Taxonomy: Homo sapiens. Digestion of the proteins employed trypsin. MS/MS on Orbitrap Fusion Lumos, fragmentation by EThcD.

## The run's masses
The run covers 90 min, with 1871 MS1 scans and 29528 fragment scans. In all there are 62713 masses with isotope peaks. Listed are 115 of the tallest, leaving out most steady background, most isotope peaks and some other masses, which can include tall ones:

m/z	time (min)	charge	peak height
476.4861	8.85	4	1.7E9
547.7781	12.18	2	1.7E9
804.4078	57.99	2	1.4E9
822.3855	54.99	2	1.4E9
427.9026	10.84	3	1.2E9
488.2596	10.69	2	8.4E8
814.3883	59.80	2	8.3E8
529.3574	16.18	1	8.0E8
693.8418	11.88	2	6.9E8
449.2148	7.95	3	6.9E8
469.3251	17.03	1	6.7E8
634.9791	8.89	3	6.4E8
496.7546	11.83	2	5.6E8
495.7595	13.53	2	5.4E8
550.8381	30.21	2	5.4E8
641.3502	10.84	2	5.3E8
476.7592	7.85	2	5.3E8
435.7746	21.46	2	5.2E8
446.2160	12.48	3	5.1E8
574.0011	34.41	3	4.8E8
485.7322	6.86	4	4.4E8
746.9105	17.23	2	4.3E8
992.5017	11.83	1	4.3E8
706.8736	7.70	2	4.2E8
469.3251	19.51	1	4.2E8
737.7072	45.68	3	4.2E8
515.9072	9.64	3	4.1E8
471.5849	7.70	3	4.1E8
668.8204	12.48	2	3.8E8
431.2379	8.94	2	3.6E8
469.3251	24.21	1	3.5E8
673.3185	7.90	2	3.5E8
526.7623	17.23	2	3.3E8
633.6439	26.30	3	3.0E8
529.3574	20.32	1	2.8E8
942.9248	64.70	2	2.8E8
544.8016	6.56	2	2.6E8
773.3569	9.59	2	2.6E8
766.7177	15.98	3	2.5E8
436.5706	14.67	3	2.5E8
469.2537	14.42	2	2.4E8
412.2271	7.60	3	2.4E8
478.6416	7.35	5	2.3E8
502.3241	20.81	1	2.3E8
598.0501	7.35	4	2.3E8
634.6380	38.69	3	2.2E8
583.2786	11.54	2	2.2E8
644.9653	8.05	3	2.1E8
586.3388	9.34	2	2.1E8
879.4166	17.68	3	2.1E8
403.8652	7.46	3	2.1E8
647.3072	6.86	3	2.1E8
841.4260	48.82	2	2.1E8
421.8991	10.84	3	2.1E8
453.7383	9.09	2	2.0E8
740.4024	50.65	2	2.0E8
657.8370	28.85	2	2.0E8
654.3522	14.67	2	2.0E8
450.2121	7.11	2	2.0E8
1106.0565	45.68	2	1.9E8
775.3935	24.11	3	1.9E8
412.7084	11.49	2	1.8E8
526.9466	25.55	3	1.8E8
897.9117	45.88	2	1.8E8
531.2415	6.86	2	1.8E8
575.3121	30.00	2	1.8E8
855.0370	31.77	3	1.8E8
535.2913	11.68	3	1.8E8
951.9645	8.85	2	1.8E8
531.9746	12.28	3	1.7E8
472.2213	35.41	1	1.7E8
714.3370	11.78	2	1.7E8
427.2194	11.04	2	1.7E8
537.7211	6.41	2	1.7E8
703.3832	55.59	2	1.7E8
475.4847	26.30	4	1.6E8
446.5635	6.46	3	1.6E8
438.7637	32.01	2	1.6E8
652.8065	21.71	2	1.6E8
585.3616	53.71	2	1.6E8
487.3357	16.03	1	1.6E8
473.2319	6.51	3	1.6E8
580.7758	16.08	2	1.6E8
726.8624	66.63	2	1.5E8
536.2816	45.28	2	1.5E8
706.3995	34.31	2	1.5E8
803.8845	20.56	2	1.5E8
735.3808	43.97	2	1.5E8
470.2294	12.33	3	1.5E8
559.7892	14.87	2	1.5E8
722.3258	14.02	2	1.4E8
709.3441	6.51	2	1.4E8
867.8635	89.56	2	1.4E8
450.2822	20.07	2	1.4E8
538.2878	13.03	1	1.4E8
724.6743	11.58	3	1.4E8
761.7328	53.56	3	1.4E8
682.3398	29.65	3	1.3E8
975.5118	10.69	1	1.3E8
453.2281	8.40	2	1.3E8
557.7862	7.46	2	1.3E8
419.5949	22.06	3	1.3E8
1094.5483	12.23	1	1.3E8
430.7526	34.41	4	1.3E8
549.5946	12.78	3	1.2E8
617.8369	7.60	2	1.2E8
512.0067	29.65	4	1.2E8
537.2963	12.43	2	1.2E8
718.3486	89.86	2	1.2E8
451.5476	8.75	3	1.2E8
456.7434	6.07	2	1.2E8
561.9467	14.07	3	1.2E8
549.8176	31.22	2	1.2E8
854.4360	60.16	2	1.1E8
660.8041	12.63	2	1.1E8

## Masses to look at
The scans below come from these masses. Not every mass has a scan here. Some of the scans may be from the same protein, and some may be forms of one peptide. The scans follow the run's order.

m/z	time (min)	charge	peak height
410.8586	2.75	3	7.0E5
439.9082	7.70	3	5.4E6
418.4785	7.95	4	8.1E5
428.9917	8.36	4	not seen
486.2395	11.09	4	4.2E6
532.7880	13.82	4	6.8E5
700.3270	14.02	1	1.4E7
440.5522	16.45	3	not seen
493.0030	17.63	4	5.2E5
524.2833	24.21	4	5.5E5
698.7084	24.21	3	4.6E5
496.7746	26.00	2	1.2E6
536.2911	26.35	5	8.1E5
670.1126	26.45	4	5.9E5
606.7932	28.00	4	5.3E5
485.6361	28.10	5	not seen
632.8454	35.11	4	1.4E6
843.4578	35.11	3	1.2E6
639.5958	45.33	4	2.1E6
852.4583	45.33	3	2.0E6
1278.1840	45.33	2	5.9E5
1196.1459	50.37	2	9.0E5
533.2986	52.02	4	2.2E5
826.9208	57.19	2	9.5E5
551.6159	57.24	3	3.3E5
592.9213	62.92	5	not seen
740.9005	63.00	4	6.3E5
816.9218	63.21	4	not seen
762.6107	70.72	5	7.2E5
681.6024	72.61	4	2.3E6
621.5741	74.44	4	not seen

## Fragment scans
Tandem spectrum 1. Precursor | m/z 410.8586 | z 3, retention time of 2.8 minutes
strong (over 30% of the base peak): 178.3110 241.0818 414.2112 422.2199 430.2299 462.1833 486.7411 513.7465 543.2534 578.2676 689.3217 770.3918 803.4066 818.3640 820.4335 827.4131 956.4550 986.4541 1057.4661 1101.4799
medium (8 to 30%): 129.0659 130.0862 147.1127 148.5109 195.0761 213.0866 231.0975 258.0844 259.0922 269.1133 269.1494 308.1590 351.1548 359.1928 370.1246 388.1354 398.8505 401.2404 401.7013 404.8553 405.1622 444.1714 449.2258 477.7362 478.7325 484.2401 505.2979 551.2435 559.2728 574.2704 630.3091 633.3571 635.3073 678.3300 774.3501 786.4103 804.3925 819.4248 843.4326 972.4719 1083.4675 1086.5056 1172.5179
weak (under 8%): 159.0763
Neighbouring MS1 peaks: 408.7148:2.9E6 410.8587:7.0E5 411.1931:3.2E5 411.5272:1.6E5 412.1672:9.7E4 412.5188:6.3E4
Proposed sequence: EEEGRAEAPDK (99%)
From: Microtubule-associated protein 1A (MAP1A, P78559)
Annotation:
  818.3640 c7
  956.4550 z9
  770.3918 z7
  422.2199 y8^2
  241.0818 b2-H2O
  414.2112 z4
  1101.4799 c10
  827.4131 z8
  486.7411 y9^2
  986.4541 c9
  462.1833 c4
  543.2534 z5
  689.3217 c6
  430.2299 y4
  1086.5056 z10+H
  843.4326 y8
  477.7362 y9-H2O^2
  404.8553 p-H2O^3
  630.3091 y6
  359.1928 y3
  551.2435 c10^2
  213.0866 PD internal
  559.2728 y5
  370.1246 b3-H2O
  405.1622 c3
  259.0922 b2
  130.0862 y1-NH3
  786.4103 y7
  147.1127 y1
  478.7325 z9^2
  388.1354 b3
  972.4719 y9
  231.0975 a2

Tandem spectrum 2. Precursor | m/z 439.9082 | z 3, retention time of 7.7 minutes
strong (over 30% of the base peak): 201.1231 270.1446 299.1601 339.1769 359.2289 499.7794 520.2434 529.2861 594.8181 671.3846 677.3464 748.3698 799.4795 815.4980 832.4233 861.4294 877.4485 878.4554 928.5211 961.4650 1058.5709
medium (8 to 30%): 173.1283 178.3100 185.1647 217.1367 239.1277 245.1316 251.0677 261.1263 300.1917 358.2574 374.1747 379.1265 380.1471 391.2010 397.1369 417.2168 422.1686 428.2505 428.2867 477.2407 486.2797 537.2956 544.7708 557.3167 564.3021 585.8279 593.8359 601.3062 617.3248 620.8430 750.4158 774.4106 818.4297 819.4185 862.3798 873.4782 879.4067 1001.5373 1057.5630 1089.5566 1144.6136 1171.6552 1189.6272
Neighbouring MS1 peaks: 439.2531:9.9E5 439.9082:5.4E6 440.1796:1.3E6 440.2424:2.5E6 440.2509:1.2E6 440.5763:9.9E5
Proposed sequence: MLEEKSPEKVK (99%)
From: Microtubule-associated protein 1A (MAP1A, P78559)
Annotation:
  961.4650 c8
  671.3846 z6
  928.5211 z8
  1058.5709 z9+H
  799.4795 z7
  832.4233 c7
  815.4980 y7
  520.2434 c4
  594.8181 c10^2
  529.2861 z9^2
  537.2956 y9^2
  391.2010 c3
  593.8359 y10^2
  585.8279 z10^2
  358.2574 z3
  1171.6552 z10+H
  1089.5566 c9
  1057.5630 z9
  245.1316 b2
  217.1367 a2
  374.1747 b3

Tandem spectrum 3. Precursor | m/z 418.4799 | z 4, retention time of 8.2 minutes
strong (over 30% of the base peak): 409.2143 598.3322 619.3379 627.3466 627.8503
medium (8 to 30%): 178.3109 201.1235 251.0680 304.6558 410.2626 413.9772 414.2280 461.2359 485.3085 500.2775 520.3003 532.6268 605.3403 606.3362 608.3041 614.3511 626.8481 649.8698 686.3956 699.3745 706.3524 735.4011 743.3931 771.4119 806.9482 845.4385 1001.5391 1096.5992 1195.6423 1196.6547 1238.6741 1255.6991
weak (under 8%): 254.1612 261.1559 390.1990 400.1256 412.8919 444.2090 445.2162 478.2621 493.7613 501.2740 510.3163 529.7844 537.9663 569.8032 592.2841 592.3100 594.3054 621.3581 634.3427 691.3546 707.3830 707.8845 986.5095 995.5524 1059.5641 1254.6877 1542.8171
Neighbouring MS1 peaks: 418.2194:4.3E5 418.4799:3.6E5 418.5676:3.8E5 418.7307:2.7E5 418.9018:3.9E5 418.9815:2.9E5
Proposed sequence: EKIPEEKDKALDQK (95%)
From: Microtubule-associated protein 1A (MAP1A, P78559)
Annotation:
  771.4119 c13^2
  614.3511 c5
  649.8698 c11^2
  413.9772 p-H2O^4
  414.2280 p-H2O^4+i
  699.3745 z12^2
  485.3085 c4
  743.3931 c6
  686.3956 z6
  529.7844 z9^2
  594.3054 z10^2
  707.8845 y12^2+i
  707.3830 y12^2
  493.7613 c8^2
  390.1990 y3
  1059.5641 z9+H
  986.5095 c8

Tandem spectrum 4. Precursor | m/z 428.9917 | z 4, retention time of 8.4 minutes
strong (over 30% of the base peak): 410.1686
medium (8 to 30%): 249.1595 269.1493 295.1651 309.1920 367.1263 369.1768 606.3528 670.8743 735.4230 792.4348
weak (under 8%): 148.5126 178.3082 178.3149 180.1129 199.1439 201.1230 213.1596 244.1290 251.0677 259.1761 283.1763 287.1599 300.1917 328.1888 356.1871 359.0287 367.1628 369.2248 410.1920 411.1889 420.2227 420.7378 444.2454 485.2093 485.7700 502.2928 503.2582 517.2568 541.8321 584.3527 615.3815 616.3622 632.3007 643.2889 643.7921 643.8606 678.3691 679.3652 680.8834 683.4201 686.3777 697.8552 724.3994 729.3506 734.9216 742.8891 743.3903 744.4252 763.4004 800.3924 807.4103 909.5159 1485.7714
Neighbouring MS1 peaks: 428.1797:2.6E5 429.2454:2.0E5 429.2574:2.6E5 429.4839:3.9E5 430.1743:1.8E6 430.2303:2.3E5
Proposed sequence: VLEQKEKIPEEKDK (99%)
From: Microtubule-associated protein 1A (MAP1A, P78559)
Annotation:
  792.4348 c13^2
  606.3528 c10^2
  735.4230 c12^2+i
  670.8743 c11^2
  744.4252 c6
  743.3903 z12^2+i
  734.9216 c12^2
  742.8891 z12^2
  244.1290 y2-H2O
  729.3506 z6
  503.2582 z4
  615.3815 c5
  678.3691 z11^2
  213.1596 b2
  541.8321 c9^2
  632.3007 z5
  686.3777 y11^2
  1485.7714 z12+H
  485.7700 z8^2

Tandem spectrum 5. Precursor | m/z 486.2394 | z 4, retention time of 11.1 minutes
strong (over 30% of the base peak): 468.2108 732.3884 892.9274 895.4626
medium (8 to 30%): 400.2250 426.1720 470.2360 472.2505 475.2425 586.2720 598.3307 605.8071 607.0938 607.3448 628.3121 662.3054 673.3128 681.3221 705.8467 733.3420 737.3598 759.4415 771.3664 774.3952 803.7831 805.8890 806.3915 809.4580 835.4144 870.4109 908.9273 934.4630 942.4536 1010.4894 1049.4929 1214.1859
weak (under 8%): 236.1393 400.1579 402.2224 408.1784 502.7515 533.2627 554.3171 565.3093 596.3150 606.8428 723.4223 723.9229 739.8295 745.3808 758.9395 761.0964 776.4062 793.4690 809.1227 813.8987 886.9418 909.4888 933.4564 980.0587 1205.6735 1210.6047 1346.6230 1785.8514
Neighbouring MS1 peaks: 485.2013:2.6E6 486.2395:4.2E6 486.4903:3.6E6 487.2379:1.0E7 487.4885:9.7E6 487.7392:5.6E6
Proposed sequence: SVEHKAPEDTVAEMKDR (99%)
From: Microtubule-associated protein 1A (MAP1A, P78559)
Annotation:
  892.9274 c16^2
  895.4626 c8
  705.8467 c13^2
  605.8071 c11^2
  598.3307 c5
  673.3128 z12^2
  835.4144 c15^2
  733.3420 z6
  1010.4894 c9
  771.3664 c14^2
  806.3915 z14^2+i
  475.2425 y8^2
  662.3054 z5
  681.3221 y12^2
  1049.4929 z9+H
  870.4109 z15^2
  805.8890 z14^2
  470.2360 c4
  737.3598 z13^2
  934.4630 z8+H
  1346.6230 z12+H
  1210.6047 c11
  533.2627 z4
  813.8987 y14^2
  933.4564 z8
  402.2224 z3

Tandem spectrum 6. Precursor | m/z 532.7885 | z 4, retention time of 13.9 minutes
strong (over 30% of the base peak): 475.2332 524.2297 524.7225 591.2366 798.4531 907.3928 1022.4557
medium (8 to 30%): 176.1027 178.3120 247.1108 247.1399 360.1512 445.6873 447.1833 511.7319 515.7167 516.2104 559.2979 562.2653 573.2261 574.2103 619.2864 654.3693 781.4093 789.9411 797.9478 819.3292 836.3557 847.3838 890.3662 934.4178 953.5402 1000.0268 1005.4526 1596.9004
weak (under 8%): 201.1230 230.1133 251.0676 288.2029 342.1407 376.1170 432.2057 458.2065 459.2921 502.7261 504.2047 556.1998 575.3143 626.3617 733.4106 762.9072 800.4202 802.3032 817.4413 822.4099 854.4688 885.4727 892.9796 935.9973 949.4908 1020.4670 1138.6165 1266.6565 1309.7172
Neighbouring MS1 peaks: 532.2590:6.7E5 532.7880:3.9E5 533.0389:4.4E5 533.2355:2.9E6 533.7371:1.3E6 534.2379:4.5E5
Proposed sequence: TLEHKEVVEPKDTAIYQK (90%)
From: Microtubule-associated protein 1A (MAP1A, P78559)
Annotation:
  654.3693 c11^2
  1000.0268 c17^2
  953.5402 c8
  935.9973 c16^2
  854.4688 c7
  626.3617 c5
  822.4099 z7
  892.9796 y15^2
  949.4908 z16^2

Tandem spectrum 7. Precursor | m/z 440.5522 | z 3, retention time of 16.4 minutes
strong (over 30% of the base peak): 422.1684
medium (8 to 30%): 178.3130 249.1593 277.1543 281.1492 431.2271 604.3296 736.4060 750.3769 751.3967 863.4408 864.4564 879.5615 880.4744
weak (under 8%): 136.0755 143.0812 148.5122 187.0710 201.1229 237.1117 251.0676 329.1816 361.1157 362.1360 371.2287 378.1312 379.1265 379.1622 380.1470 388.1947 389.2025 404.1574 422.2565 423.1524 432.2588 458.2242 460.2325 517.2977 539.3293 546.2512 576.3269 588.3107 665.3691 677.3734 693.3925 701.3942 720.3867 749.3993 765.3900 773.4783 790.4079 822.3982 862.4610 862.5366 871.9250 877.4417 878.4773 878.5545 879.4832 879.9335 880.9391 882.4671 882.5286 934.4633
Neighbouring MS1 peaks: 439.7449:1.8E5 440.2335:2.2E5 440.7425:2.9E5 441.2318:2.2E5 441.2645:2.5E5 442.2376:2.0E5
Proposed sequence: KSPSPEFSGMPR (85%)
From: Putative N-acetylated-alpha-linked acidic dipeptidase (FOLH1B, Q9HBA9) (or a close relative)
Annotation:
  790.4079 c7
  934.4633 c9
  460.2325 y4
  877.4417 c8

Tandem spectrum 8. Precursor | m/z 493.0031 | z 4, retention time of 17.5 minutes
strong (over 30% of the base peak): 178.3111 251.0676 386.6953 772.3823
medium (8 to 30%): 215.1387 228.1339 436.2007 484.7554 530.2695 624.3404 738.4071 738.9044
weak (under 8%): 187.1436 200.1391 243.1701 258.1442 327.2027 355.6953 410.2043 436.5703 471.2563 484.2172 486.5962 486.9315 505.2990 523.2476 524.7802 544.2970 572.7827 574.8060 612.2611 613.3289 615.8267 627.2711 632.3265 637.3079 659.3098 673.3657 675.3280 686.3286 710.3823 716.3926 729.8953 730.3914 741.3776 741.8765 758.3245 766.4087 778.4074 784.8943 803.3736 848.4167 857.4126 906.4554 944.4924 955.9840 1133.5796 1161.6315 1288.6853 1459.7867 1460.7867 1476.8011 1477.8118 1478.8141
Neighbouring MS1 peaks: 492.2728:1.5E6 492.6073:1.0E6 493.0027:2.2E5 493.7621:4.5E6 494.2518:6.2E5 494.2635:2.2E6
Proposed sequence: EKELVPEVPEEQGSKDR (90%)
From: Microtubule-associated protein 1A (MAP1A, P78559)
Annotation:
  258.1442 b2
  1133.5796 b10-NH3
  523.2476 y9^2
  906.4554 c16^2
  784.8943 c14^2
  741.8765 c13^2+i
  848.4167 z15^2
  637.3079 y11^2
  572.7827 y10^2
  410.2043 y7^2
  803.3736 z7
  741.3776 c13^2

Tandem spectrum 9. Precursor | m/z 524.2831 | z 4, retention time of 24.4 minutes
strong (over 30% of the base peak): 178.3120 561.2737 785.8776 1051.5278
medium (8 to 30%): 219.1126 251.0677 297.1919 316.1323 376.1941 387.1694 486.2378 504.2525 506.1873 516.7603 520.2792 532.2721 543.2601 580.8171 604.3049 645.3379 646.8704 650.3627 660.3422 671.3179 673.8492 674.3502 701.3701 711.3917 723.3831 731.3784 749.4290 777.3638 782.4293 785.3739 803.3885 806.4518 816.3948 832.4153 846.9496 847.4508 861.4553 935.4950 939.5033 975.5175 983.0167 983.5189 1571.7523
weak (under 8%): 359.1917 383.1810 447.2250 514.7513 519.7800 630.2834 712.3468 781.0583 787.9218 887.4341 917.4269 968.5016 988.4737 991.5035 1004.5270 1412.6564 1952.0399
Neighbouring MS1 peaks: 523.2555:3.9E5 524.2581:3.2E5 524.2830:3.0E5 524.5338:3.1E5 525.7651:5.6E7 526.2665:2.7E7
Proposed sequence: QGVTEAAEKTKEGVLYVGSK (99%)
From: Beta-synuclein (SNCB, Q16143)
Annotation:
  580.8171 c11^2
  935.4950 z9
  674.3502 c7
  975.5175 z19^2
  983.5189 y19^2
  847.4508 z16^2+i
  939.5033 c18^2
  723.3831 c14^2
  673.8492 c13^2
  803.3885 c8
  846.9496 z16^2
  645.3379 c12^2
  861.4553 c16^2
  650.3627 z6
  532.2721 c5
  646.8704 z12^2
  711.3917 z13^2
  806.4518 z8
  749.4290 z7
  983.0167 c19^2
  782.4293 z15^2
  519.7800 p-H2O^4
  359.1917 EKT internal

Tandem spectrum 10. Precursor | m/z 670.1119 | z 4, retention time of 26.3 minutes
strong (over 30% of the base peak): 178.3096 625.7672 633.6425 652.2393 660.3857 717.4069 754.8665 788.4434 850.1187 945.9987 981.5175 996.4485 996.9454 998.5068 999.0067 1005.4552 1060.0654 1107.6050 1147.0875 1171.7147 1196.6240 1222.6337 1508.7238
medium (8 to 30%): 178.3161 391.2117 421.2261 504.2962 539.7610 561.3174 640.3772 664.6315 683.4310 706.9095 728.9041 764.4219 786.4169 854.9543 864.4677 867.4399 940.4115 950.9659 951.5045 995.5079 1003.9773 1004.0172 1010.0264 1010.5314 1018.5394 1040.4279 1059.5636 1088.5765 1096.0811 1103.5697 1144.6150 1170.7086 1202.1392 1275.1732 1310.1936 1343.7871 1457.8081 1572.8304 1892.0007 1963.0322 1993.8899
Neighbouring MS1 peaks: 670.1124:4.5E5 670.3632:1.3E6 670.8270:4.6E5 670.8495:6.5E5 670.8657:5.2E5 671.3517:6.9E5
Proposed sequence: KMNLGVGAYRDDNGKPYVLPSVRK (99%)
From: Aspartate aminotransferase, mitochondrial (GOT2, P00505)
Annotation:
  999.0067 c18^2+i
  1196.6240 c22^2
  1107.6050 c10
  1222.6337 c11
  754.8665 c14^2
  998.5068 c18^2
  1171.7147 z10+H
  660.3857 c6
  717.4069 c7
  788.4434 c8
  1147.0875 c21^2
  1060.0654 z19^2+i
  981.5175 z17^2
  1508.7238 c14
  850.1187 c23^3
  945.9987 z16^2
  1170.7086 z10
  728.9041 z13^2
  867.4399 c16^2
  1010.5314 z18^2+i
  561.3174 c5
  683.4310 z6
  391.2117 c3
  1572.8304 z14+H
  1096.0811 y20^2
  1144.6150 z21^2
  1457.8081 z13+H
  1103.5697 c20^2
  786.4169 z14^2
  1059.5636 z19^2
  1010.0264 z18^2
  864.4677 z15^2
  504.2962 c4
  1963.0322 z17+H
  1892.0007 z16+H
  951.5045 c9
  1275.1732 y23^2

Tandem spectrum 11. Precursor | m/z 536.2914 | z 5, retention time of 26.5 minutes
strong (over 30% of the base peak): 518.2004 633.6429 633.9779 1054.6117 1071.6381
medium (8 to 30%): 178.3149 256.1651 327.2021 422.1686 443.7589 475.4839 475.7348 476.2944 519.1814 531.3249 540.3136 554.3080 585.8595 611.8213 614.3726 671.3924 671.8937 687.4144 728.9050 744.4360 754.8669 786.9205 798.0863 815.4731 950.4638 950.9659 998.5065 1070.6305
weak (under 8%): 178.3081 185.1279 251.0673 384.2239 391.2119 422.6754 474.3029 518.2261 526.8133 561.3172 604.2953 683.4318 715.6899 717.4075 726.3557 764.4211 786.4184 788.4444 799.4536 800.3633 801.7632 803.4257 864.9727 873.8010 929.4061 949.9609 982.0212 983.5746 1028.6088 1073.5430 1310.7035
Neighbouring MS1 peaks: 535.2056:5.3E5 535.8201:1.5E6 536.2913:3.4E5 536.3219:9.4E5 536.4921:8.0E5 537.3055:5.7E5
The same neutral mass as scan 10, at another charge and at about the same time. Recurring here: scan 10's c5, c7, c8, c14^2, c18^2, z6, z13^2 and z14^2.
Proposed sequence: KMNLGVGAYRDDNGKPYVLPSVRK (90%)
From: Aspartate aminotransferase, mitochondrial (GOT2, P00505)
Annotation:
  754.8669 c14^2
  671.8937 z12^2+i
  611.8213 c11^2
  671.3924 z12^2
  585.8595 z10^2
  554.3080 c10^2
  798.0863 c22^3
  728.9050 z13^2
  786.9205 z14^2+i
  998.5065 c18^2
  614.3726 z11^2
  786.4184 z14^2
  726.3557 c13^2
  391.2119 c3
  474.3029 z4+H
  717.4075 c7
  788.4444 c8
  683.4318 z6
  561.3172 c5

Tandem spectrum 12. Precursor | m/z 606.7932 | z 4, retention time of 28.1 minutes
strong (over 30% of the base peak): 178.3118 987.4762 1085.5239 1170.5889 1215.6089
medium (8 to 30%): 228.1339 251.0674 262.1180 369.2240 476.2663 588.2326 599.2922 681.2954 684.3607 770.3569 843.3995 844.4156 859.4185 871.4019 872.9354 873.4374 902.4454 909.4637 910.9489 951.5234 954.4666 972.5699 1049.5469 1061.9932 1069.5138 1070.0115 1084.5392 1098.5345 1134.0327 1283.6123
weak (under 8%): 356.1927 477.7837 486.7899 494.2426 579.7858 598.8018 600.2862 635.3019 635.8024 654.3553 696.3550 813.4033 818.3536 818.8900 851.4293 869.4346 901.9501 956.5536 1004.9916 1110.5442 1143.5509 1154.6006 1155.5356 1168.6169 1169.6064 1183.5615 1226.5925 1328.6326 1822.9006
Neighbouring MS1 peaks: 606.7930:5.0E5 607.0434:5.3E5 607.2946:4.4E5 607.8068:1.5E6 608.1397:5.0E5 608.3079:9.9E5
Proposed sequence: VWFPHELDGQGARPHYTEER (99%)
From: Microtubule-associated protein 1A (MAP1A, P78559)
Annotation:
  987.4762 b17-H2O^2
  873.4374 c15^2+i
  1134.0327 c19^2
  1061.9932 z18^2
  872.9354 c15^2
  1070.0115 y18^2
  954.4666 c16^2
  684.3607 c5
  871.4019 z15^2
  681.2954 z5
  1098.5345 c9
  1283.6123 c11
  599.2922 y10-H2O^2
  1069.5138 c18^2
  909.4637 b7
  770.3569 z19^3
  1226.5925 c10
  600.2862 z10^2
  818.3536 z6
  579.7858 y9^2
  1328.6326 z11+H
  813.4033 c6
  1004.9916 c17^2
  1143.5509 z9+H

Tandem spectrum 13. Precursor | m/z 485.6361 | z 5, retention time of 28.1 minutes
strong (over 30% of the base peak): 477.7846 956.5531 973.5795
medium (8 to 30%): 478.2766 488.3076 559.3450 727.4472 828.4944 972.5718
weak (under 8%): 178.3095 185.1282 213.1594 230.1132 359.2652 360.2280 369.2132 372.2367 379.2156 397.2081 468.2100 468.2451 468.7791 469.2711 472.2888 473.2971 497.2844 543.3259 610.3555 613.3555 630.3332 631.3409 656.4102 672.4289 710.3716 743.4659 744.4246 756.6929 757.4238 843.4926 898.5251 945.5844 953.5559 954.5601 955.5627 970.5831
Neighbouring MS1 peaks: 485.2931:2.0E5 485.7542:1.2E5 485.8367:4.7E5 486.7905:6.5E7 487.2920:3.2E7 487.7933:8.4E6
Proposed sequence: VWFPHELDGQGARPHYTEER (60%)
From: Microtubule-associated protein 1A (MAP1A, P78559), if the peptide is right
Annotation: none

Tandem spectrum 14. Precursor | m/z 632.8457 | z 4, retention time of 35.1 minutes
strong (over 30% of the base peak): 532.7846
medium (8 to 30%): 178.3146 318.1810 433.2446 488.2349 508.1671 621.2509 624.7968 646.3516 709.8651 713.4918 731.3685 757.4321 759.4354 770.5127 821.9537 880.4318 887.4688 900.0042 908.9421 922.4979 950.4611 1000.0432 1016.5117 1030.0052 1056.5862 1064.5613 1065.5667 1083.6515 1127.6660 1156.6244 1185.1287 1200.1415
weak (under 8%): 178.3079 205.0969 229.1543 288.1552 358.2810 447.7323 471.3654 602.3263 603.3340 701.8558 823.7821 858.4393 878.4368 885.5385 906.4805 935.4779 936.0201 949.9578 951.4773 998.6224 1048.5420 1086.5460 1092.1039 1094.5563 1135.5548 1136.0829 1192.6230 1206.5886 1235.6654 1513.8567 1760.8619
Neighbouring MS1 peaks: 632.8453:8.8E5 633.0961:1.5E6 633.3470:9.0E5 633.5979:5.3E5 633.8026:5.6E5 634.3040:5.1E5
Proposed sequence: KLVIIEGDLERTEERAELAESK (98%)
From: Tropomyosin alpha-3 chain (TPM3, P06753)
Annotation:
  770.5127 c7
  709.8651 y12^2
  1000.0432 c17^2
  1156.6244 c20^2
  887.4688 z8
  713.4918 c6
  731.3685 z7
  821.9537 c14^2
  757.4321 c13^2
  1200.1415 c21^2
  1016.5117 z9
  1127.6660 c10
  908.9421 z16^2
  880.4318 z15^2
  1056.5862 c18^2
  1030.0052 z18^2
  900.0042 c15^2
  471.3654 c4
  1086.5460 z19^2
  1760.8619 z15+H
  701.8558 z12^2
  1094.5563 y19^2
  1092.1039 c19^2
  1136.0829 z20^2
  358.2810 c3
  1192.6230 z21^2
  1513.8567 c13
  998.6224 c9
  885.5385 c8

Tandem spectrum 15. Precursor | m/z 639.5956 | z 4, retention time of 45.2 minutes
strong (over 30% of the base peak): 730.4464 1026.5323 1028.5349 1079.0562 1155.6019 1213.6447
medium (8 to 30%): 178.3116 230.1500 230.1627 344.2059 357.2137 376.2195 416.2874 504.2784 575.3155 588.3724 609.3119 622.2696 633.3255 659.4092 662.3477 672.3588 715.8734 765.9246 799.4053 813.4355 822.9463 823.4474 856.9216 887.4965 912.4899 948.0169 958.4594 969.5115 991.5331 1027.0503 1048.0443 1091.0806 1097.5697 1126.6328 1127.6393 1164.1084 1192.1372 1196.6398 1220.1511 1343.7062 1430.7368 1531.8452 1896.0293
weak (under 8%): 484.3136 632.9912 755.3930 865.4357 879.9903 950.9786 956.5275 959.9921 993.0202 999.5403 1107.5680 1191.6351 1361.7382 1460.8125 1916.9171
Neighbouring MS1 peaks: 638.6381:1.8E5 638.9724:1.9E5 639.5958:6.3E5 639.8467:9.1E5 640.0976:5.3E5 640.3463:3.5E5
Proposed sequence: TKEQASHLGGAVFSGAGNIAAATGLVK (99%)
From: Beta-synuclein (SNCB, Q16143)
Annotation:
  1079.0562 c23^2
  1155.6019 b25^2
  1026.5323 c10
  1028.5349 c22^2
  730.4464 y8
  1091.0806 z24^2
  662.3477 c6
  912.4899 c8
  416.2874 y4
  715.8734 c14^2
  765.9246 z17^2
  799.4053 c7
  1531.8452 z17+H
  659.4092 y7
  1343.7062 c13
  1127.6393 z13+H
  948.0169 z21^2
  1164.1084 c25^2
  230.1627 z2
  1430.7368 c14
  609.3119 b19^3
  1196.6398 c12
  357.2137 y8-NH3^2
  856.9216 b18^2
  1097.5697 c11
  969.5115 c9
  504.2784 c4
  575.3155 c5
  813.4355 z26^3
  1126.6328 z13
  887.4965 y20^2
  991.5331 z22^2
  376.2195 c3
  633.3255 b20^3+i
  588.3724 y6
  823.4474 z19^2+i
  230.1500 b2
  672.3588 c13^2
  822.9463 z19^2
  1027.0503 z23^2
  1896.0293 z21+H
  632.9912 b20^3
  1107.5680 c24^2
  993.0202 c21^2
  1361.7382 z15+H
  999.5403 y22^2
  865.4357 c18^2
  1460.8125 z16+H

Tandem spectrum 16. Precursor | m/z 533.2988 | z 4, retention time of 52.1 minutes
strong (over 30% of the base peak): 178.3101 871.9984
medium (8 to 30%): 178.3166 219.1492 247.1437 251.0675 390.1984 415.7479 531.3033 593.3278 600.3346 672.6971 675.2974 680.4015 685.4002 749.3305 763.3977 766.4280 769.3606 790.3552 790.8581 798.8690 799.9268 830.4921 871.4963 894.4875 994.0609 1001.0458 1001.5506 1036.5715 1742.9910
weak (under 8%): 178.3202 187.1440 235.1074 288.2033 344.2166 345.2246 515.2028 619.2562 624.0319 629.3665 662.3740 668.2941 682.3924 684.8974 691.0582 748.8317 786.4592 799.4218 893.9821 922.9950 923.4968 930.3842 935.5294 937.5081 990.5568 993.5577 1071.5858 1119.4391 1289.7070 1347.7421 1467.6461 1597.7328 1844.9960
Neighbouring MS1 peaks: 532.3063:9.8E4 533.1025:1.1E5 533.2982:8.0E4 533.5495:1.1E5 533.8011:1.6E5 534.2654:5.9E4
Proposed sequence: [Acetyl]-SDKLPYKVADIGLAAWGRK (98%)
From: Adenosylhomocysteinase (AHCY, P23526)
Annotation:
  871.9984 z16^2+i
  390.1984 c3
  871.4963 z16^2
  763.3977 c6
  766.4280 z14^2
  894.4875 c16^2
  685.4002 z13^2+i
  531.3033 c9^2
  600.3346 c5
  1742.9910 z16+H
  1001.0458 c18^2
  345.2246 z3+H
  923.4968 c17^2+i
  684.8974 z13^2
  288.2033 z2+H
  1844.9960 c17
  1289.7070 c11
  662.3740 z18^3
  990.5568 c8
  786.4592 z7+H
  922.9950 c17^2
  344.2166 z3
  629.3665 y17^3
  624.0319 z17^3

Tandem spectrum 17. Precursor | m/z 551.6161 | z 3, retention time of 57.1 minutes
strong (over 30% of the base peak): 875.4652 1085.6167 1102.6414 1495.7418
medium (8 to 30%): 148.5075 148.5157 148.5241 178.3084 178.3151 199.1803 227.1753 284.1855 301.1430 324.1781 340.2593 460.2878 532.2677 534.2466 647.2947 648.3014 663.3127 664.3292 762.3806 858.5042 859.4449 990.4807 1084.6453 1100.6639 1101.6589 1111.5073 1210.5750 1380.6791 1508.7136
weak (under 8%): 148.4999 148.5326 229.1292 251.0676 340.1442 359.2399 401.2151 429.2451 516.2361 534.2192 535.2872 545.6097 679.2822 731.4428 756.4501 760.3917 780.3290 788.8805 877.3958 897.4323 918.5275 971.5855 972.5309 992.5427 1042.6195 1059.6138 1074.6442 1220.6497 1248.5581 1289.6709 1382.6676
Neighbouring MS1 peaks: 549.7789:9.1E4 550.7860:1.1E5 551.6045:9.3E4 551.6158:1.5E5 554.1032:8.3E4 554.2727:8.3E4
Proposed sequence: KFLEELLTTQC[Carbamidomethyl]DR (90%)
From: Myosin regulatory light chain 11 (MYL11, Q96A32)
Annotation:
  1495.7418 c12
  990.4807 z8
  1508.7136 z12
  1248.5581 z10
  545.6097 p-H2O^3
  780.3290 y6
  877.3958 z7
  340.1442 y5^2
  679.2822 y5

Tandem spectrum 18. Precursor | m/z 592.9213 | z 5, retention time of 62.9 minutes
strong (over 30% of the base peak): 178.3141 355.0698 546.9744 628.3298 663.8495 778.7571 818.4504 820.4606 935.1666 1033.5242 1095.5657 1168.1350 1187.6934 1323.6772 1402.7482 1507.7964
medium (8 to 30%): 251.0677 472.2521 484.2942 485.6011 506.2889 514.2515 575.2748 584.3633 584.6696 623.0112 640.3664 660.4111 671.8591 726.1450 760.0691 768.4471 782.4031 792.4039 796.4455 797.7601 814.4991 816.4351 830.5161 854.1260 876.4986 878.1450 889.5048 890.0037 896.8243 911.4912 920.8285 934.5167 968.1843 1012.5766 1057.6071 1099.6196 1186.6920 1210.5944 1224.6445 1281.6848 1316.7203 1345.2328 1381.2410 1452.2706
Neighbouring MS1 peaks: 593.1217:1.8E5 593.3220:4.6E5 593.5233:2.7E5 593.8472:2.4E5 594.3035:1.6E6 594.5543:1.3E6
Proposed sequence: SPESLPGPALEDIAIKWEDKVPGLKDR (99%)
From: Microtubule-associated protein 1A (MAP1A, P78559)
Annotation:
  935.1666 c26^3
  628.3298 c6
  1033.5242 c19^2
  1323.6772 c13
  818.4504 c16^2
  1095.5657 c11
  778.7571 z21^3
  1507.7964 c15
  663.8495 z11^2
  546.9744 z14^3
  920.8285 z25^3
  1210.5944 c12
  671.8591 y11^2
  911.4912 c17^2
  896.8243 c25^3
  782.4031 c8
  623.0112 z16^3
  485.6011 z12^3
  506.2889 z9^2
  876.4986 z15^2
  768.4471 z7
  1012.5766 z9+H
  514.2515 b5
  584.6696 z15^3

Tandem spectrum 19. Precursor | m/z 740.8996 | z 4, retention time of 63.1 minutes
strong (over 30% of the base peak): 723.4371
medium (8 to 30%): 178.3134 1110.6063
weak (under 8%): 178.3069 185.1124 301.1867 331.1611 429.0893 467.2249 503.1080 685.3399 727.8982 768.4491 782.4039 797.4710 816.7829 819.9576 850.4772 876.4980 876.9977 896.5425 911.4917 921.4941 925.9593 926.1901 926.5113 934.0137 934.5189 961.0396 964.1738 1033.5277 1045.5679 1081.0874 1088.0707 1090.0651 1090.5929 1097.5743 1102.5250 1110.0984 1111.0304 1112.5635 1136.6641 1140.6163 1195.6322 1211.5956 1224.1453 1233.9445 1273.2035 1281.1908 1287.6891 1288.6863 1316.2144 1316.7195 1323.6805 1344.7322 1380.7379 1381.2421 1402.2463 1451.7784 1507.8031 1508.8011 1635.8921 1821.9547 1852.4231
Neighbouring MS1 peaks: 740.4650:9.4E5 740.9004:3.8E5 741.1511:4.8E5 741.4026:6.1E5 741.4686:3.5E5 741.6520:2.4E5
Same neutral mass as scan 18, in a different charge state and at about the same time. Recurring here: that scan's c8, c13, c15, c17^2, c19^2, z7 and z15^2.
Proposed sequence: SPESLPGPALEDIAIKWEDKVPGLKDR (99%)
From: Microtubule-associated protein 1A (MAP1A, P78559)
Annotation:
  1381.2421 z25^2+i
  876.9977 z15^2+i
  727.8982 z12^2
  1316.7195 z24^2+i
  1344.7322 c25^2
  876.4980 z15^2
  1402.2463 c26^2
  1090.5929 z19^2
  1195.6322 c22^2
  1508.8011 c15+i
  1507.8031 c15
  1097.5743 c20^2
  819.9576 z14^2
  911.4917 c17^2
  934.5189 z16^2+i
  1323.6805 c13
  782.4039 c8
  768.4491 z7
  1033.5277 c19^2
  1380.7379 z25^2
  331.1611 c3
  896.5425 z8
  934.0137 z16^2
  1316.2144 z24^2
  1635.8921 c16
  1140.6163 z10

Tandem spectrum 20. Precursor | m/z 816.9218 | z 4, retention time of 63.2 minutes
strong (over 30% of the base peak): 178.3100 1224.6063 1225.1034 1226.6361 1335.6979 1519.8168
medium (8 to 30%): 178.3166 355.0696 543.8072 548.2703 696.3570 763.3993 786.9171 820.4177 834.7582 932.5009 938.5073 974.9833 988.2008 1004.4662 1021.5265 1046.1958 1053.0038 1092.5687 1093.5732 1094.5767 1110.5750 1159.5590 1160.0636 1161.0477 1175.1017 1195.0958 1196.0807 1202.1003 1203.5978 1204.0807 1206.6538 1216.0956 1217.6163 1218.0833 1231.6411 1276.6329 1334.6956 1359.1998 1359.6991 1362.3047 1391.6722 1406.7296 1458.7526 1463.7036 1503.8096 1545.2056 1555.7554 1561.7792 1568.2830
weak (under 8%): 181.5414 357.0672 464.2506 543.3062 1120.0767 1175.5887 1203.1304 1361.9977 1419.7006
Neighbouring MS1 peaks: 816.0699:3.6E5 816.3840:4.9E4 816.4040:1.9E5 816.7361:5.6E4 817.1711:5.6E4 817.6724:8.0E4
Proposed sequence: KVPSRVTNGELLAQYMADAASELGPTTPYGK (90%)
From: Endophilin-B2 (SH3GLB2, Q9NR46)
Annotation:
  1359.6991 c26^2+i
  834.7582 b24^3
  1046.1958 y30^3
  1110.5750 c21^2
  820.4177 y8
  938.5073 c17^2
  1568.2830 c30^2
  1391.6722 z14+H
  1203.5978 y12-NH3
  1276.6329 z13+H
  548.2703 y5-NH3
  763.3993 y7
  1359.1998 c26^2
  1231.6411 c23^2
  543.8072 c10^2+i
  1175.1017 c22^2
  543.3062 c10^2
  464.2506 y4

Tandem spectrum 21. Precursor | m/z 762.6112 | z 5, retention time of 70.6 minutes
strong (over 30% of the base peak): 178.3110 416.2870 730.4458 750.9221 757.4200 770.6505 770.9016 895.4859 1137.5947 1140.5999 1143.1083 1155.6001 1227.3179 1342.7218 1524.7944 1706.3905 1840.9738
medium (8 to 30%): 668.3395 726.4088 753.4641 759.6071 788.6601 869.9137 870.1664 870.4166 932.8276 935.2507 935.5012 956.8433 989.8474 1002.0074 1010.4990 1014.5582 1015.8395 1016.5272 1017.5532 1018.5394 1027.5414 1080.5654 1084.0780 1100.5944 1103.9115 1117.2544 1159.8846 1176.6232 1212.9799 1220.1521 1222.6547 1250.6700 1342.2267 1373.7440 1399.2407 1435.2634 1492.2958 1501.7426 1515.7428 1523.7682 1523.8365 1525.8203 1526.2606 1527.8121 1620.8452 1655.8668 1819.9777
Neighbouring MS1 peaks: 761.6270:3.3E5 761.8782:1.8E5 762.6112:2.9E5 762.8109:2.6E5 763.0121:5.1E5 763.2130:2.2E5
Proposed sequence: EGVVQGVASVAEKTKEQASHLGGAVFSGAGNIAAATGLVK (90%)
From: Beta-synuclein (SNCB, Q16143)
Annotation:
  1137.5947 c36^3
  730.4458 y8
  1342.7218 y28^2+i
  1140.5999 c23^2
  757.4200 c8
  416.2870 y4
  750.9221 c15^2
  1155.6001 z25^2
  1103.9115 c35^3
  1014.5582 c11
  1342.2267 y28^2
  932.8276 z29^3

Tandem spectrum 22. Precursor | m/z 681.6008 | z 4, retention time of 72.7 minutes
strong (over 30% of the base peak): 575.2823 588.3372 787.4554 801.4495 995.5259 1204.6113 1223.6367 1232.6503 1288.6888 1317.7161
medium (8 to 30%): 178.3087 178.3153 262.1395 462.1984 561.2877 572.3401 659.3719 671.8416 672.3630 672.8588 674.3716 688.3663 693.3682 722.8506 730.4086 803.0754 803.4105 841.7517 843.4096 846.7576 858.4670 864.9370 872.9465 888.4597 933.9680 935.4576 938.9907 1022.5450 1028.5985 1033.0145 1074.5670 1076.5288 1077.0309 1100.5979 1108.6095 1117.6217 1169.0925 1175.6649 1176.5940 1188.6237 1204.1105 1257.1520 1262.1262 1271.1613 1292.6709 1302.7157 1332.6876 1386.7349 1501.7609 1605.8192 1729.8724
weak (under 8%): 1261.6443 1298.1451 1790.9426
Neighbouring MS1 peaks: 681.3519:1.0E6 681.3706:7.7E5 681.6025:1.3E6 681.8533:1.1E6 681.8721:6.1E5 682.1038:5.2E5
Proposed sequence: no peptide assigned

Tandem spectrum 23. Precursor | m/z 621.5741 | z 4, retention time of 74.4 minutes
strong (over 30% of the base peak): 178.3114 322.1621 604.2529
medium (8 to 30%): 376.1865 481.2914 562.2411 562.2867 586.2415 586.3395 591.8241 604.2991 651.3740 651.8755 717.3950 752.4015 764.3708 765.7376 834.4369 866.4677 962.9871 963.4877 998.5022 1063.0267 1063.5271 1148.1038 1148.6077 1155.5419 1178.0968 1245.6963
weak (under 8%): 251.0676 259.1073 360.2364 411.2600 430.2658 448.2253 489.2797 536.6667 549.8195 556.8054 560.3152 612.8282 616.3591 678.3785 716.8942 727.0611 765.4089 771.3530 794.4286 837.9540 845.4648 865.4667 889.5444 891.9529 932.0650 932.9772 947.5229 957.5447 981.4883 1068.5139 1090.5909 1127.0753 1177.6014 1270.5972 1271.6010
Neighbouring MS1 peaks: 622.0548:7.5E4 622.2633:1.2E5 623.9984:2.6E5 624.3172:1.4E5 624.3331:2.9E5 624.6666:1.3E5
Proposed sequence: [Acetyl]-MDVFMKGLSMAKEGVVAAAEKTK (98%)
From: Beta-synuclein (SNCB, Q16143)
Annotation:
  1063.5271 c20^2+i
  651.8755 y13^2+i
  651.3740 y13^2
  963.4877 c18^2+i
  998.5022 c19^2
  765.7376 z22^3+i
  764.3708 c13^2
  1178.0968 c22^2+i
  752.4015 z15^2
  962.9871 c18^2
  1063.0267 c20^2
  957.5447 z10
  981.4883 c8
  560.3152 z5
  1127.0753 c21^2
  489.2797 z4
  845.4648 y17^2
  765.4089 z22^3
  891.9529 c16^2
  1068.5139 c9
  360.2364 z3
  1271.6010 c11+i
  716.8942 y14^2
  727.0611 z21^3
  1177.6014 c22^2
  1270.5972 c11

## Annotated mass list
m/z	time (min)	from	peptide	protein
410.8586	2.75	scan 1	EEEGRAEAPDK	MAP1A
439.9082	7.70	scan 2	MLEEKSPEKVK	MAP1A
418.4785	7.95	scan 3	EKIPEEKDKALDQK	MAP1A
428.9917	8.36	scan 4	VLEQKEKIPEEKDK	MAP1A
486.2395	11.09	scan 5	SVEHKAPEDTVAEMKDR	MAP1A
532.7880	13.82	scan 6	TLEHKEVVEPKDTAIYQK	MAP1A
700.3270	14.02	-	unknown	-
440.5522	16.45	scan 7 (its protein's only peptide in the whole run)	KSPSPEFSGMPR	FOLH1B (or a close relative) (rests on one peptide)
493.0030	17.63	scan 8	EKELVPEVPEEQGSKDR	MAP1A
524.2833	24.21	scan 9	QGVTEAAEKTKEGVLYVGSK	SNCB
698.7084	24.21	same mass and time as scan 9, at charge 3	QGVTEAAEKTKEGVLYVGSK	SNCB
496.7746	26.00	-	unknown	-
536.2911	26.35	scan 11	KMNLGVGAYRDDNGKPYVLPSVRK	GOT2
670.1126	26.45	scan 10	KMNLGVGAYRDDNGKPYVLPSVRK	GOT2
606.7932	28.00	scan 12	VWFPHELDGQGARPHYTEER	MAP1A
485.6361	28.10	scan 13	VWFPHELDGQGARPHYTEER (uncertain)	MAP1A, if the peptide is right
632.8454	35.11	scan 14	KLVIIEGDLERTEERAELAESK	TPM3
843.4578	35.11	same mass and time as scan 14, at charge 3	KLVIIEGDLERTEERAELAESK	TPM3
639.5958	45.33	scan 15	TKEQASHLGGAVFSGAGNIAAATGLVK	SNCB
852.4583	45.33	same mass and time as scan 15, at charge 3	TKEQASHLGGAVFSGAGNIAAATGLVK	SNCB
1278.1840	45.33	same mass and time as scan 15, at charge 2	TKEQASHLGGAVFSGAGNIAAATGLVK	SNCB
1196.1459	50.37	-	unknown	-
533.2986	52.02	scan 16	[Acetyl]-SDKLPYKVADIGLAAWGRK	AHCY
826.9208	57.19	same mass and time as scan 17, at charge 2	KFLEELLTTQC[Carbamidomethyl]DR	MYL11
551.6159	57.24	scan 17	KFLEELLTTQC[Carbamidomethyl]DR	MYL11
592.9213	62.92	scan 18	SPESLPGPALEDIAIKWEDKVPGLKDR	MAP1A
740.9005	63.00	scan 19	SPESLPGPALEDIAIKWEDKVPGLKDR	MAP1A
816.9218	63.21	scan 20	KVPSRVTNGELLAQYMADAASELGPTTPYGK	SH3GLB2
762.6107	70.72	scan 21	EGVVQGVASVAEKTKEQASHLGGAVFSGAGNIAAATGLVK	SNCB
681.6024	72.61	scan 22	unknown	-
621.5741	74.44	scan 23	[Acetyl]-MDVFMKGLSMAKEGVVAAAEKTK	SNCB

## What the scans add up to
- Scans 1, 2, 3, 4, 5, 6, 8, 12, 18 and 19: 9 peptides of Microtubule-associated protein 1A (MAP1A, P78559). These scans cover residues 592-608, 1326-1352, 1373-1390, 1484-1502, 1505-1521, 1595-1605, 1706-1725 and 1917-1927 of its 2803 residues. Scan 13 may belong here too.
- Scans 9, 15, 21 and 23: 4 peptides of Beta-synuclein (SNCB, Q16143). These scans cover residues 1-43 and 46-85 of its 134 residues.